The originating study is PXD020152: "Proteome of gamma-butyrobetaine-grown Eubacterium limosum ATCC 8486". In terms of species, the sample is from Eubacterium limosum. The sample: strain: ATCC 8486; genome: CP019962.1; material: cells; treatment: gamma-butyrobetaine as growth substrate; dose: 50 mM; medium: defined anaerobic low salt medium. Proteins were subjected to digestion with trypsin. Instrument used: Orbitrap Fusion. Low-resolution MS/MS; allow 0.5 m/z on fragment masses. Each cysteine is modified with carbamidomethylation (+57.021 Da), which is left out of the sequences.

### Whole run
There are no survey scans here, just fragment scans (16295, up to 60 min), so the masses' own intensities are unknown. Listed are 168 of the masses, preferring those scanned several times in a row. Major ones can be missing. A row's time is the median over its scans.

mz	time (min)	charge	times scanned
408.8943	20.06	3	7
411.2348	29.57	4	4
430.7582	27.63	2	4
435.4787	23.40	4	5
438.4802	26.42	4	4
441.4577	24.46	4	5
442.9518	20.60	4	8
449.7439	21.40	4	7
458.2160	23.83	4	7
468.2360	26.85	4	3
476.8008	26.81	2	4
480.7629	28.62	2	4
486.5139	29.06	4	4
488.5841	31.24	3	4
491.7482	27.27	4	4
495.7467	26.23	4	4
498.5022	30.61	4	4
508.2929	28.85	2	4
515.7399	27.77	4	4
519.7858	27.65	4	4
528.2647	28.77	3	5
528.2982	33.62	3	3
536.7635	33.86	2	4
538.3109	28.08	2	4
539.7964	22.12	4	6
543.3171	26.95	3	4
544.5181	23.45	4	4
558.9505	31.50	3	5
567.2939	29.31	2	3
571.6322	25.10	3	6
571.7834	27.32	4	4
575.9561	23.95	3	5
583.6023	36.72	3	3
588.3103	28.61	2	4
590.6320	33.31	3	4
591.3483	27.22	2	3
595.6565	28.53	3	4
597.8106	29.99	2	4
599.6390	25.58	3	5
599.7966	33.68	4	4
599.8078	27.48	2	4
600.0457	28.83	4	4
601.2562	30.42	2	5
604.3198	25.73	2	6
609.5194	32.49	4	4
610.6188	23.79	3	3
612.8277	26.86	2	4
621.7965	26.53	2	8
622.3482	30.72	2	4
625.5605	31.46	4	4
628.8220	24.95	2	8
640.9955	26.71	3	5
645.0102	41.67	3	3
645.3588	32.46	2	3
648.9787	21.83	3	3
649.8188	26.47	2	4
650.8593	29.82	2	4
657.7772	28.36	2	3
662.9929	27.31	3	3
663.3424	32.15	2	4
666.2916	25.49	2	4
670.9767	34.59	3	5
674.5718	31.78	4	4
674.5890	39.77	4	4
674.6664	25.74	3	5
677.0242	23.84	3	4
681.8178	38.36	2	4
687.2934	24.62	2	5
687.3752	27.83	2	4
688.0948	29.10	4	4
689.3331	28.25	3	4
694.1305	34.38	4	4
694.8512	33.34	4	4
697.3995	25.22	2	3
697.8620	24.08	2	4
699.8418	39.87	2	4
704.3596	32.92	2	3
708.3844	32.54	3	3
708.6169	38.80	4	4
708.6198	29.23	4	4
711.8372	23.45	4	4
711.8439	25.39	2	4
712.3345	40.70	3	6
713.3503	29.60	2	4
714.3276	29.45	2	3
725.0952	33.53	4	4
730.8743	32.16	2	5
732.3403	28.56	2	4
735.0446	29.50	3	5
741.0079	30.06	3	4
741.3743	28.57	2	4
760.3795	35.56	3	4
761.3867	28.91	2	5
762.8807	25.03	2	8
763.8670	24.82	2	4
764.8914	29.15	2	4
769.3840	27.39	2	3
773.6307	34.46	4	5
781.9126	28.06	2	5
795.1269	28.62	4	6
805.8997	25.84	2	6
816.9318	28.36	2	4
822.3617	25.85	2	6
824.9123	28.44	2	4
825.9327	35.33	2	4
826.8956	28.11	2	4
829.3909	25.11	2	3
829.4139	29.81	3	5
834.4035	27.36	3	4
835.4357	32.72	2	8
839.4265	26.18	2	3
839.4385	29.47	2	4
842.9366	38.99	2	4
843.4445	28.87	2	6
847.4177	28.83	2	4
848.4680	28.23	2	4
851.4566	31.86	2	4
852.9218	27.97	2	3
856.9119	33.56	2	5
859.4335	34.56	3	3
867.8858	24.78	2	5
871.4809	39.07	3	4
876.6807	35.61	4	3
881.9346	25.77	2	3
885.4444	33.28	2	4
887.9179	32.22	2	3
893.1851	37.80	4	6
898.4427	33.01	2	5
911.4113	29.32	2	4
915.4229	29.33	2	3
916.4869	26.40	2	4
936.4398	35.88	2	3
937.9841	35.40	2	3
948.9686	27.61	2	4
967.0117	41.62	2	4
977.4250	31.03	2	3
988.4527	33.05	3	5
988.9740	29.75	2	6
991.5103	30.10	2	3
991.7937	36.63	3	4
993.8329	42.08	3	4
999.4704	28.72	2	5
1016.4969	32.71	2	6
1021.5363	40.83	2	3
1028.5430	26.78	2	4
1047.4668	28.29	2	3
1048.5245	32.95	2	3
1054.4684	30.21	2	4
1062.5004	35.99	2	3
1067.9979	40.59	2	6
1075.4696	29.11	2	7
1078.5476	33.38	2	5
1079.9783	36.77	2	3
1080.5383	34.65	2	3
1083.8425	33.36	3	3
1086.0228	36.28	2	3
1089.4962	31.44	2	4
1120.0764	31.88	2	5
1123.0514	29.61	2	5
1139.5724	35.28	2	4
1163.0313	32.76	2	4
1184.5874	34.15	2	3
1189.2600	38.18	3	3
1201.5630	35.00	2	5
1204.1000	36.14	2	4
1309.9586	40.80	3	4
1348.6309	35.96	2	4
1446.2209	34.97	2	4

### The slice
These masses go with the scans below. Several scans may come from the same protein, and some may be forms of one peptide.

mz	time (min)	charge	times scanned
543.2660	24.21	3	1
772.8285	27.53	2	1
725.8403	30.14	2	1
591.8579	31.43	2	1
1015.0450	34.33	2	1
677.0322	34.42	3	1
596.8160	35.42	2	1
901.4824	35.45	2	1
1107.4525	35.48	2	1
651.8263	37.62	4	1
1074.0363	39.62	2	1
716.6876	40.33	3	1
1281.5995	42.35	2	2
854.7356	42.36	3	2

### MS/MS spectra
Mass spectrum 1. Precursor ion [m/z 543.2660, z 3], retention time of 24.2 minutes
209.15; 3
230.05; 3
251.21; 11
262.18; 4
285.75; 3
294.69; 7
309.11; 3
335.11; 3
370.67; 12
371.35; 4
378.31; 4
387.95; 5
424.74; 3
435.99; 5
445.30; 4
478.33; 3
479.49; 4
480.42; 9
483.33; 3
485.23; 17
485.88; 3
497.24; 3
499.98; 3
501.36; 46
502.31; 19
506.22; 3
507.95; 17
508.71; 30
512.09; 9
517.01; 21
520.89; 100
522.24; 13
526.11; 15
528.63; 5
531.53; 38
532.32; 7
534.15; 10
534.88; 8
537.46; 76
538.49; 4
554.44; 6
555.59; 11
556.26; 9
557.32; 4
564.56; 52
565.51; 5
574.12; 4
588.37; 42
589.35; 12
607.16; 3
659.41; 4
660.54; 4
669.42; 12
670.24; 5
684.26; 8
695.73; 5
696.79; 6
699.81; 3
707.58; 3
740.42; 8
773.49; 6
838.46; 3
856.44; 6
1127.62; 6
Best hit: HAFEALADNASPAASR [confident, 99%]
From: Formate C-acetyltransferase/glycerol dehydratase family glycyl radical enzyme (B2M23_04510, A0AAC9QSK9)
Fragment annotation:
262.18,y2 +SR
501.36,y5 +PAA
251.21,y5^2+
588.37,y6 +S
294.69,y6^2+
659.41,y7 +A
773.49,y8 +N
480.42,y10^2+ +AD
209.15,b2 +HA
556.26,b5 +FEA
669.42,b6 +L
740.42,b7 +A
370.67,b7^2+
520.89,b10^2+ +DNA
1127.62,b11 +S
564.56,b11^2+
483.33,y5-H2O
555.59,b11-H2O^2+
485.23,b4 or b9^2+
512.09,b10-H2O^2+ or b10-NH3^2+
502.31,y5 M+1
557.32,b5 M+1
589.35,y6 M+1
670.24,b6 M+1

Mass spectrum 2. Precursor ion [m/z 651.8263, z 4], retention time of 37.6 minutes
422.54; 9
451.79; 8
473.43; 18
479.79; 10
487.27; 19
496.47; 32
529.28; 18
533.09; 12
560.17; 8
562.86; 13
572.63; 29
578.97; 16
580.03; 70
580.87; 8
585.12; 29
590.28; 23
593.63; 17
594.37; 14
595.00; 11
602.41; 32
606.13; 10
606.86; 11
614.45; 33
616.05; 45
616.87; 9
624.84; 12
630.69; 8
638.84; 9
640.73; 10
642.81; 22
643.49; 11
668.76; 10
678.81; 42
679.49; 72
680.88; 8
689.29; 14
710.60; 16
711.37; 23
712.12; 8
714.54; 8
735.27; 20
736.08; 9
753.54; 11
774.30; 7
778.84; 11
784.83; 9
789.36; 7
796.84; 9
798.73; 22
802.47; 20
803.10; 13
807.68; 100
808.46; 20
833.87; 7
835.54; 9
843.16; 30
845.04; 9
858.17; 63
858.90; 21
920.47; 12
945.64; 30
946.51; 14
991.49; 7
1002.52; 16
Best hit: AEEKSEDMAGSIEAVVDKLEGQLR [confident, 99%]
From: Ribosome hibernation promoting factor (hpf, A0A0U3FI06)
Fragment annotation:
473.43,y4
602.41,y5 +E
614.45,y11^2+
678.81,y12^2+ +E
807.68,y15^2+ +GSI
843.16,y16^2+ +A
789.36,b7
920.47,b8 +M
991.49,b9 +A
496.47,b9^2+
624.84,b12^2+ +GSI
689.29,b13^2+ +E
774.30,b15^2+ +AV
945.64,b18^2+ +VDK
616.05,b12-H2O^2+

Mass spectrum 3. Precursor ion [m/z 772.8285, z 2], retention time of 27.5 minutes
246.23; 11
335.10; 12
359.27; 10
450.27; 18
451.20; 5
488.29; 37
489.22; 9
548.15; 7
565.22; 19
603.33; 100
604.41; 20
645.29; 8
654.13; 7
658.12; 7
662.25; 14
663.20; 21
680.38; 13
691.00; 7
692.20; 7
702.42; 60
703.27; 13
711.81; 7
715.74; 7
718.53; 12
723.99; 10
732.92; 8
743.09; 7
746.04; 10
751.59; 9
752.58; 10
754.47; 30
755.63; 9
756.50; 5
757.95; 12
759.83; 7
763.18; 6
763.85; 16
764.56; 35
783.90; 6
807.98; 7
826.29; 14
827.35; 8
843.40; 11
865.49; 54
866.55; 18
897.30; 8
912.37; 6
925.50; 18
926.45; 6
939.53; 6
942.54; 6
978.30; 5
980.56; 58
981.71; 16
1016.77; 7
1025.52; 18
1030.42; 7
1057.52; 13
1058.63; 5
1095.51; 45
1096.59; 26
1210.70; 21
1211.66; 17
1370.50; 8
Best hit: YGNDDDYVDEIAR [confident, 99%]
From: Formate C-acetyltransferase/glycerol dehydratase family glycyl radical enzyme (B2M23_04510, A0AAC9QSK9)
Fragment annotation:
246.23,y2 +AR
359.27,y3 +I
488.29,y4 +E
603.33,y5 +D
702.42,y6 +V
865.49,y7 +Y
980.56,y8 +D
1095.51,y9 +D
1210.70,y10 +D
335.10,b3 +YGN
450.27,b4 +D
565.22,b5 +D
680.38,b6 +D
843.40,b7 +Y
942.54,b8 +V
1057.52,b9 +D
1370.50,b12 +EIA
548.15,b5-NH3
662.25,b6-H2O
663.20,b6-NH3
826.29,b7-NH3
763.85,parent-H2O^2+
451.20,b4 M+1
489.22,y4 M+1
604.41,y5 M+1
703.27,y6 M+1
827.35,b7-NH3 M+1
866.55,y7 M+1
981.71,y8 M+1
1058.63,b9 M+1
1096.59,y9 M+1
1211.66,y10 M+1

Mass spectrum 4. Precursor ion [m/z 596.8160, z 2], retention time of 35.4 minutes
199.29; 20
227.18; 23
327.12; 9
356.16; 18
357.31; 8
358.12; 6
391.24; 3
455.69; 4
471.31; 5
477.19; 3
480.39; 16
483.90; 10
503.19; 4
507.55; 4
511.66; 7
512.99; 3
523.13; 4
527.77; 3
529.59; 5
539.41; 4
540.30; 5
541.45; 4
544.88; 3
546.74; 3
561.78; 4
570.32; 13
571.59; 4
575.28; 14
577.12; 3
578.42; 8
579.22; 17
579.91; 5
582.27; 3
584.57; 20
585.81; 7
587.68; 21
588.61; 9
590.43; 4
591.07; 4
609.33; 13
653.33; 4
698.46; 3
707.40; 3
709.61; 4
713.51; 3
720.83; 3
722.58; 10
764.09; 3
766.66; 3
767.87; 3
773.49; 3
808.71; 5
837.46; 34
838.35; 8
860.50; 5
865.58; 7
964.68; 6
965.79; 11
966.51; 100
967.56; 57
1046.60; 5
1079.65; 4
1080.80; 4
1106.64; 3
Best hit: LLEDLEFWK [confident, 99%]
From: Formate C-acetyltransferase/glycerol dehydratase family glycyl radical enzyme (B2M23_04510, A0AAC9QSK9)
Fragment annotation:
480.39,y3 +FWK
609.33,y4 +E
722.58,y5 +L
837.46,y6 +D
966.51,y7 +E
483.90,y7^2+
1079.65,y8 +L
227.18,b2 +LL
356.16,b3 +E
471.31,b4 +D
584.57,b5 +L
713.51,b6 +E
860.50,b7 +F
1046.60,b8 +W
199.29,a2
587.68,parent-H2O^2+
838.35,y6 M+1
967.56,y7 M+1

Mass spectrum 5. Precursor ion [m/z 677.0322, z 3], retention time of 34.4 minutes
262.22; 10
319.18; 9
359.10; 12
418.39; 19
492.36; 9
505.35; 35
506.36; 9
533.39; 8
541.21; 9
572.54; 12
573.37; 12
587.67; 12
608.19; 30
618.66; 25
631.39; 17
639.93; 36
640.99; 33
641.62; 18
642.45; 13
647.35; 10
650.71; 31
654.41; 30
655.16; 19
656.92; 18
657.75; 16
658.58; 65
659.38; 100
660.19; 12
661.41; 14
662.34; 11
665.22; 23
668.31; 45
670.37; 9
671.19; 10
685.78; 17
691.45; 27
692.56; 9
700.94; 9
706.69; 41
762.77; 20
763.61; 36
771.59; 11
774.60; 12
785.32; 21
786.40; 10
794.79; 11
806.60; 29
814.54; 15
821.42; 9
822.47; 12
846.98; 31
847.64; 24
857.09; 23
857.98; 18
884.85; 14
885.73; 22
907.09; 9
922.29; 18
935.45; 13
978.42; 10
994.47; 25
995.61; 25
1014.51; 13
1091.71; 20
Best hit: LTEEVLEAEQLGVLSVGSR [probable, 90%]
From: Formate C-acetyltransferase/glycerol dehydratase family glycyl radical enzyme (B2M23_04510, A0AAC9QSK9)
Fragment annotation:
262.22,y2 +SR
319.18,y3 +G
418.39,y4 +V
505.35,y5 +S
618.66,y6 +L
774.60,y8 +GV
572.54,b5
814.54,b7 +LE
885.73,b8 +A
706.69,b13^2+
806.60,b15^2+ +LS
884.85,b17^2+ +VG
506.36,y5 M+1

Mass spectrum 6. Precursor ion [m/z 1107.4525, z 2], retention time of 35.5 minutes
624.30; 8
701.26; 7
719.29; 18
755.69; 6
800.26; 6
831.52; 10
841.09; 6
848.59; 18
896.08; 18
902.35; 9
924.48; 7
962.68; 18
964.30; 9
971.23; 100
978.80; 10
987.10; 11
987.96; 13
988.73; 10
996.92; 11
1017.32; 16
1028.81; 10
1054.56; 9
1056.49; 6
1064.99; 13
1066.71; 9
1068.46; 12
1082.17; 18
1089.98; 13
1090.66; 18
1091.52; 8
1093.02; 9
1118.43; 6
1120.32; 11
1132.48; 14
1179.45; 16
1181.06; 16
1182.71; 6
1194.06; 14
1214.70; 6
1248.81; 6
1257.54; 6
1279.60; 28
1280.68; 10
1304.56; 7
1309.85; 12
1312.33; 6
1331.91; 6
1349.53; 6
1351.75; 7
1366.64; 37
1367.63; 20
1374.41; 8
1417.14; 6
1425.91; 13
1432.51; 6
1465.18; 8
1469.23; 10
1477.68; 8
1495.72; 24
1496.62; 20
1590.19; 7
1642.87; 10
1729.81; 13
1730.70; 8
Best hit: TGDPNSFESFDDFMDAYQK [confident, 99%]
From: Formate C-acetyltransferase/glycerol dehydratase family glycyl radical enzyme (B2M23_04510, A0AAC9QSK9)
Fragment annotation:
624.30,y5
902.35,y7 +FM
1017.32,y8 +D
1132.48,y9 +D
1279.60,y10 +F
1366.64,y11 +S
1495.72,y12 +E
1642.87,y13 +F
1729.81,y14 +S
971.23,y16^2+ +PN
1028.81,y17^2+ +D
719.29,b7
848.59,b8 +E
1312.33,b12
1349.53,y11-NH3
1477.68,y12-H2O
701.26,b7-H2O
831.52,b8-NH3
1179.45,b11-H2O
1280.68,y10 M+1
1367.63,y11 M+1
1496.62,y12 M+1
1730.70,y14 M+1

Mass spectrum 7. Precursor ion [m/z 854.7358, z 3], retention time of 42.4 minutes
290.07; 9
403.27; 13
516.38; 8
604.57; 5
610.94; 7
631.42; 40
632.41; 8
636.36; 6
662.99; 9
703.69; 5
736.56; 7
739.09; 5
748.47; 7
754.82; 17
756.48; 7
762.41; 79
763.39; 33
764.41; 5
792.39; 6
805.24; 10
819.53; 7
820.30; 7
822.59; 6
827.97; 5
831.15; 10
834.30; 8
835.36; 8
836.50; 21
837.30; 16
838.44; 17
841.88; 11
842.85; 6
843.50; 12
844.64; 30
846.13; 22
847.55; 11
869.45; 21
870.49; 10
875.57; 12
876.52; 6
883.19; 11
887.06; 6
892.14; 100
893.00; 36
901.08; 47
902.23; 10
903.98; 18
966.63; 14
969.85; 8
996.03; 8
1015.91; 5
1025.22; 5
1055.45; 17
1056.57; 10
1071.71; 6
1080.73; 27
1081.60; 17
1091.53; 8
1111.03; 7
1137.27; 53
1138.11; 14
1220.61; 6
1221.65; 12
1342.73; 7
Best hit: YYNLSDIGESTVEDTIMDIIDR [confident, 99%]
From: Putative competence-damage inducible protein (cinA, A0AAC9W4G7)
Fragment annotation:
290.07,y2 +DR
403.27,y3 +I
516.38,y4 +I
631.42,y5 +D
762.41,y6 +M
875.57,y7 +I
1091.53,y9 +DT
1220.61,y10 +E
610.94,y10^2+
754.82,y13^2+ +STV
847.55,y15^2+ +GE
903.98,y16^2+ +I
756.48,b6
869.45,b7 +I
1055.45,b9 +GE
1342.73,b12 +STV
736.56,b13^2+ +E
844.64,b15^2+ +DT
901.08,b16^2+ +I
966.63,b17^2+ +M
1080.73,b19^2+ +DI
1137.27,b20^2+ +I
838.44,y15-H2O^2+
996.03,y18-H2O^2+
662.99,b12-H2O^2+
835.36,b15-H2O^2+
892.14,b16-H2O^2+
1071.71,b19-H2O^2+
632.41,y5 M+1
763.39,y6 M+1
870.49,b7 M+1
876.52,y7 M+1
1056.57,b9 M+1

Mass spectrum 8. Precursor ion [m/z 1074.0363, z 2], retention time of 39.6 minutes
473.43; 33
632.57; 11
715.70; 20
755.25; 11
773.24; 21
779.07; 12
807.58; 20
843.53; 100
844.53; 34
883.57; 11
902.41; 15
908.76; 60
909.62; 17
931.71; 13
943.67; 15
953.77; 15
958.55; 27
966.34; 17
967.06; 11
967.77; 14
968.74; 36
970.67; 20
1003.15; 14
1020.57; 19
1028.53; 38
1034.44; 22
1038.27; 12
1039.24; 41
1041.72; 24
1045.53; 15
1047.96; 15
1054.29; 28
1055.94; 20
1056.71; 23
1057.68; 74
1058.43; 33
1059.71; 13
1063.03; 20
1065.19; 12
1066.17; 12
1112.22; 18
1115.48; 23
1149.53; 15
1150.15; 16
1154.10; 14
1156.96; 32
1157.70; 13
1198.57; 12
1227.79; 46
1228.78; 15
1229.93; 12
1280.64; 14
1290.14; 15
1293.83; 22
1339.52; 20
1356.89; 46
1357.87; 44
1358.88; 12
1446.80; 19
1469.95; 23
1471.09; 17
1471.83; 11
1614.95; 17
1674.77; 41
Best hit: SEDMAGSIEAVVDKLEGQLR [confident, 99%]
From: Ribosome hibernation promoting factor (hpf, A0A0U3FI06)
Fragment annotation:
473.43,y4
715.70,y6 +LE
843.53,y7 +K
958.55,y8 +D
1057.68,y9 +V
1156.96,y10 +V
1227.79,y11 +A
1356.89,y12 +E
1469.95,y13 +I
779.07,y14^2+ +S
807.58,y15^2+ +G
908.76,y17^2+ +MA
966.34,y18^2+ +D
1674.77,b16
902.41,b9-H2O
1065.19,parent-H2O^2+
844.53,y7 M+1
1228.78,y11 M+1
1357.87,y12 M+1
1471.09,y13 M+1

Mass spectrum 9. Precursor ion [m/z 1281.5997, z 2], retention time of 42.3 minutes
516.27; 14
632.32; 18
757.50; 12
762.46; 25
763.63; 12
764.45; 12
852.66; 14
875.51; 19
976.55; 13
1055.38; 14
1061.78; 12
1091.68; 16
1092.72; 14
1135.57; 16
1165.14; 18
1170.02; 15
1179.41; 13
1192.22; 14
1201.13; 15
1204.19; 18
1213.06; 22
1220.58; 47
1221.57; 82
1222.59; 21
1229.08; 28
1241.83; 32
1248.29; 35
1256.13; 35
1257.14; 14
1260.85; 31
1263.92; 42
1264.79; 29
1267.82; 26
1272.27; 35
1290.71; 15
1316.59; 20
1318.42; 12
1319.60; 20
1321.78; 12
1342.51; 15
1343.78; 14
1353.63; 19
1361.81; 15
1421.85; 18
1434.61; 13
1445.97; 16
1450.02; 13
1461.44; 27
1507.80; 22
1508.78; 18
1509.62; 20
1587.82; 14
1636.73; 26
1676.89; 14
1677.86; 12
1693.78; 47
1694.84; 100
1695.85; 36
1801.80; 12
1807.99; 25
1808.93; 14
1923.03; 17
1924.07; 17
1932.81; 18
The same neutral mass as scan 7, at another charge and at about the same time. Recurring here: scan 7's b9, b12, y4, y6, y7, y9 and y10.
Best hit: YYNLSDIGESTVEDTIMDIIDR [confident, 99%]
From: Putative competence-damage inducible protein (cinA, A0AAC9W4G7)
Fragment annotation:
516.27,y4
762.46,y6 +MD
875.51,y7 +I
976.55,y8 +T
1091.68,y9 +D
1220.58,y10 +E
1319.60,y11 +V
1507.80,y13 +ST
1636.73,y14 +E
1693.78,y15 +G
1061.78,y19^2+
1055.38,b9
1342.51,b12 +STV
1272.27,parent-H2O^2+
763.63,y6 M+1
1092.72,y9 M+1
1508.78,y13 M+1

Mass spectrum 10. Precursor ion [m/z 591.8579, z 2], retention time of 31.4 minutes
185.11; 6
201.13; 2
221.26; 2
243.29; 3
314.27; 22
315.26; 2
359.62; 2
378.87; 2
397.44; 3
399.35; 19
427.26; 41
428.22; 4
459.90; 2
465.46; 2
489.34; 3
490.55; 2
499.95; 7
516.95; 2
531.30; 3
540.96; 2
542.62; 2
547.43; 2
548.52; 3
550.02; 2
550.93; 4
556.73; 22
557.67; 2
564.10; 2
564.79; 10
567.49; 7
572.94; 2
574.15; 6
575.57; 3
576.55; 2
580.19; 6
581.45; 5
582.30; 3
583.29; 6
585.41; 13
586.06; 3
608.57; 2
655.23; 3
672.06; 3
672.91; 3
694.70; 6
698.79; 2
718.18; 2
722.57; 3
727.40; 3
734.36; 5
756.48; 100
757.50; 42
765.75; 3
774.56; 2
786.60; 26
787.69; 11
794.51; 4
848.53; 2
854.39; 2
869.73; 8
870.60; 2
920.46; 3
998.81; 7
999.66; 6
Best hit: LAEIPGISAALK [probable, 90%]
From: Putative competence-damage inducible protein (cinA, A0AAC9W4G7)
Fragment annotation:
489.34,y5
756.48,y8 +PGI
869.73,y9 +I
998.81,y10 +E
185.11,b2 +LA
314.27,b3 +E
427.26,b4 +I
581.45,b6 +PG
694.70,b7 +I
243.29,y2-NH3
585.41,y6-NH3
399.35,a4
428.22,b4 M+1
757.50,y8 M+1
870.60,y9 M+1

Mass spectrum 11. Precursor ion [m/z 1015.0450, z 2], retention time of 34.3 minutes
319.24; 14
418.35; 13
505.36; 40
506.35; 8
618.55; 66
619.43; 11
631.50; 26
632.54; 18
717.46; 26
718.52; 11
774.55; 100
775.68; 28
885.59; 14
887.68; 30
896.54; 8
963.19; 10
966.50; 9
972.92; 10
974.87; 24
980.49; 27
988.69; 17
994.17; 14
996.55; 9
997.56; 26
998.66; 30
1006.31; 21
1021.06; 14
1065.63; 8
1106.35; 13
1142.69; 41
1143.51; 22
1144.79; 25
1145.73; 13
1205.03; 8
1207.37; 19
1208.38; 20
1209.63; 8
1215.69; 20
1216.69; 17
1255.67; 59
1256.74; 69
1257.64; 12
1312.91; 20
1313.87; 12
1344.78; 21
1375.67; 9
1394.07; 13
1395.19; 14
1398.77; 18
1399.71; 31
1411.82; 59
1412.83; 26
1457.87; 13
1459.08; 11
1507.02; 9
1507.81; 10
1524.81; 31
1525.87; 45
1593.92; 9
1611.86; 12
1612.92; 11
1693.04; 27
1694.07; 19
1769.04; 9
The same neutral mass as scan 5, at another charge and at about the same time. Recurring here: scan 5's b8, y3, y4, y5, y6 and y8.
Best hit: LTEEVLEAEQLGVLSVGSR [confident, 99%]
From: Formate C-acetyltransferase/glycerol dehydratase family glycyl radical enzyme (B2M23_04510, A0AAC9QSK9)
Fragment annotation:
319.24,y3 +GSR
418.35,y4 +V
505.36,y5 +S
618.55,y6 +L
717.46,y7 +V
774.55,y8 +G
887.68,y9 +L
1144.79,y11 +EQ
1215.69,y12 +A
1344.78,y13 +E
1457.87,y14 +L
885.59,b8
1142.69,b10 +EQ
1255.67,b11 +L
1312.91,b12 +G
1411.82,b13 +V
1524.81,b14 +L
1611.86,b15 +S
998.66,y10-NH3
996.55,b9-H2O
1507.02,b14-H2O
1507.81,b14-NH3
1593.92,b15-H2O
1693.04,b16-H2O
1006.31,parent-H2O^2+
506.35,y5 M+1
619.43,y6 M+1
718.52,y7 M+1
775.68,y8 M+1
1143.51,b10 M+1
1145.73,y11 M+1
1216.69,y12 M+1
1313.87,b12 M+1
1412.83,b13 M+1
1612.92,b15 M+1
1694.07,b16-H2O M+1

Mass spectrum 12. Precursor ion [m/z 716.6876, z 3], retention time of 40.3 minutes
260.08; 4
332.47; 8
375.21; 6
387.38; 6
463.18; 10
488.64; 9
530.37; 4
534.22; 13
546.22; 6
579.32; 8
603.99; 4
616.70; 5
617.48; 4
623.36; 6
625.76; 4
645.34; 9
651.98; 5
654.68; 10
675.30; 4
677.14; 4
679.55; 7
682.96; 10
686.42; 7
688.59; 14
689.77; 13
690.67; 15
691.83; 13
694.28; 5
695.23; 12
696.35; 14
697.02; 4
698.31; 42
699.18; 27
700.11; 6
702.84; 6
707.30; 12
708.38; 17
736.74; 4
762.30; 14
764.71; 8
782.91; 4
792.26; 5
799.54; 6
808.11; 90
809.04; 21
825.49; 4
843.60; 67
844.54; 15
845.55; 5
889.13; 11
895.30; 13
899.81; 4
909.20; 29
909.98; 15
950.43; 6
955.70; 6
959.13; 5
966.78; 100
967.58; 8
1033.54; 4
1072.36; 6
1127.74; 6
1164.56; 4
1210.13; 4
Best hit: SEDMAGSIEAVVDKLEGQ[Deamidated]LR [probable, 85%]; else another sequence or form [unlikely, 15%]
From: Ribosome hibernation promoting factor (hpf, A0A0U3FI06)
Fragment annotation:
579.32,y10^2+
679.55,y12^2+ +EA
808.11,y15^2+ +GSI
843.60,y16^2+ +A
909.20,y17^2+ +M
966.78,y18^2+ +D
463.18,b4
534.22,b5 +A
698.31,y6-H2O

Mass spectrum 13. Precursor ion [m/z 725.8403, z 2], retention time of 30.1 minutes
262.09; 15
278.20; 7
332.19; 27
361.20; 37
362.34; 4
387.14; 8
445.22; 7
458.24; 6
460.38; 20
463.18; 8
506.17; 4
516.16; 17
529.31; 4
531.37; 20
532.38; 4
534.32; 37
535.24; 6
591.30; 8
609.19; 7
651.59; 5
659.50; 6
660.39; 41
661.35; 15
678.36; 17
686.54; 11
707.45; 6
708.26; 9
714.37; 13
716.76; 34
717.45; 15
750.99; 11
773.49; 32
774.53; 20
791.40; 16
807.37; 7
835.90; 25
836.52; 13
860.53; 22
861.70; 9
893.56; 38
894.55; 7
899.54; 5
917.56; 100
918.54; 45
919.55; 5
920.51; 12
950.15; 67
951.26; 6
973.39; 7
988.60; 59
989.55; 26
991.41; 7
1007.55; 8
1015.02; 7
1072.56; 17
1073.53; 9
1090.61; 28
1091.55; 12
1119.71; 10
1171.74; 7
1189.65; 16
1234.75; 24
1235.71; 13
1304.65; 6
Against scan 8, this peptide measures about 696.39 Da lighter. Moved by the same mass: that scan's y8 to 262.09 (y2 here), y9 to 361.20 (y3 here), y10 to 460.38 (y4 here), y11 to 531.37 (y5 here), y12 to 660.39 (y6 here).
Best hit: SEDMAGSIEAVVDK [confident, 99%]
From: Ribosome hibernation promoting factor (hpf, A0A0U3FI06)
Fragment annotation:
262.09,y2 +DK
361.20,y3 +V
460.38,y4 +V
531.37,y5 +A
660.39,y6 +E
773.49,y7 +I
860.53,y8 +S
917.56,y9 +G
988.60,y10 +A
1119.71,y11 +M
1234.75,y12 +D
332.19,b3 +SED
463.18,b4 +M
534.32,b5 +A
591.30,b6 +G
678.36,b7 +S
791.40,b8 +I
920.51,b9 +E
991.41,b10 +A
1090.61,b11 +V
1189.65,b12 +V
1304.65,b13 +D
899.54,y9-H2O
445.22,b4-H2O
516.16,b5-H2O
973.39,b10-H2O
1072.56,b11-H2O
1171.74,b12-H2O
506.17,a5
716.76,parent-H2O^2+
362.34,y3 M+1
532.38,y5 M+1
535.24,b5 M+1
661.35,y6 M+1
774.53,y7 M+1
861.70,y8 M+1
918.54,y9 M+1
989.55,y10 M+1
1073.53,b11-H2O M+1
1091.55,b11 M+1
1235.71,y12 M+1

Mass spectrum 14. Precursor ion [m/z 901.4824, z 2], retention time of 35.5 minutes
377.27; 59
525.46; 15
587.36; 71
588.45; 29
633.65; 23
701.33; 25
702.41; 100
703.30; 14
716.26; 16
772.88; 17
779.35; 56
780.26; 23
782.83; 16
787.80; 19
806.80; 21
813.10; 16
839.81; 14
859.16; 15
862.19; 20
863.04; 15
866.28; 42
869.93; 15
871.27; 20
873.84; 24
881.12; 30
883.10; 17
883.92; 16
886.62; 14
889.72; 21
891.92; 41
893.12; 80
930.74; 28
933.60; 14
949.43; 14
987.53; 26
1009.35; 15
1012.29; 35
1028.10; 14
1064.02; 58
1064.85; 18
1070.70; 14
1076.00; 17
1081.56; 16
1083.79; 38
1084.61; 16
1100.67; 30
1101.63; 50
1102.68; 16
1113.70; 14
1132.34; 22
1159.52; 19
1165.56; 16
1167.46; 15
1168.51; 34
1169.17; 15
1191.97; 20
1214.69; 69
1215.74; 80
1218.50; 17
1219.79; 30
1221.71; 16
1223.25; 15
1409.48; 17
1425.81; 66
Best hit: LVEFVLNDGIDPLTEK [probable, 90%]
From: Formate C-acetyltransferase/glycerol dehydratase family glycyl radical enzyme (B2M23_04510, A0AAC9QSK9)
Fragment annotation:
377.27,y3 +TEK
587.36,y5 +PL
702.41,y6 +D
1101.63,y10
1214.69,y11 +L
588.45,b5
1100.67,b10
1215.74,b11 +D
1425.81,b13 +PL
987.53,y9 or b9
703.30,y6 M+1
1102.68,y10 M+1

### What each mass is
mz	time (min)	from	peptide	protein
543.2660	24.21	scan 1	HAFEALADNASPAASR	Formate C-acetyltransferase/glycerol dehydratase family glycyl radical enzyme (A0AAC9QSK9)
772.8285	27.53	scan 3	YGNDDDYVDEIAR	Formate C-acetyltransferase/glycerol dehydratase family glycyl radical enzyme (A0AAC9QSK9)
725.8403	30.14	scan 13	SEDMAGSIEAVVDK	hpf
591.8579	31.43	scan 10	LAEIPGISAALK	cinA
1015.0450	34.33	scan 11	LTEEVLEAEQLGVLSVGSR	Formate C-acetyltransferase/glycerol dehydratase family glycyl radical enzyme (A0AAC9QSK9)
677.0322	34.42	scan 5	LTEEVLEAEQLGVLSVGSR	Formate C-acetyltransferase/glycerol dehydratase family glycyl radical enzyme (A0AAC9QSK9)
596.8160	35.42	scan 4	LLEDLEFWK	Formate C-acetyltransferase/glycerol dehydratase family glycyl radical enzyme (A0AAC9QSK9)
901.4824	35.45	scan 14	LVEFVLNDGIDPLTEK	Formate C-acetyltransferase/glycerol dehydratase family glycyl radical enzyme (A0AAC9QSK9)
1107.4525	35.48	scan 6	TGDPNSFESFDDFMDAYQK	Formate C-acetyltransferase/glycerol dehydratase family glycyl radical enzyme (A0AAC9QSK9)
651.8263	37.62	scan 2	AEEKSEDMAGSIEAVVDKLEGQLR	hpf
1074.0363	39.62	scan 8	SEDMAGSIEAVVDKLEGQLR	hpf
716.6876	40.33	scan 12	SEDMAGSIEAVVDKLEGQ[Deamidated]LR	hpf
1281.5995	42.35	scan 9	YYNLSDIGESTVEDTIMDIIDR	cinA
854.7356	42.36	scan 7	YYNLSDIGESTVEDTIMDIIDR	cinA

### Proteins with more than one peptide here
- Scans 1, 3, 4, 5, 6, 11 and 14: 6 peptides of Formate C-acetyltransferase/glycerol dehydratase family glycyl radical enzyme (B2M23_04510, A0AAC9QSK9). These scans cover residues 117-125, 137-155, 456-471, 477-495, 605-617 and 663-678 of its 791 residues.
- Scans 2, 8, 12 and 13: 3 peptides of Ribosome hibernation promoting factor (hpf, A0A0U3FI06). These scans cover residues 63-86 of its 177 residues.
- Scans 7, 9 and 10: 2 peptides of Putative competence-damage inducible protein (cinA, A0AAC9W4G7). These scans cover residues 180-201 and 287-298 of its 413 residues.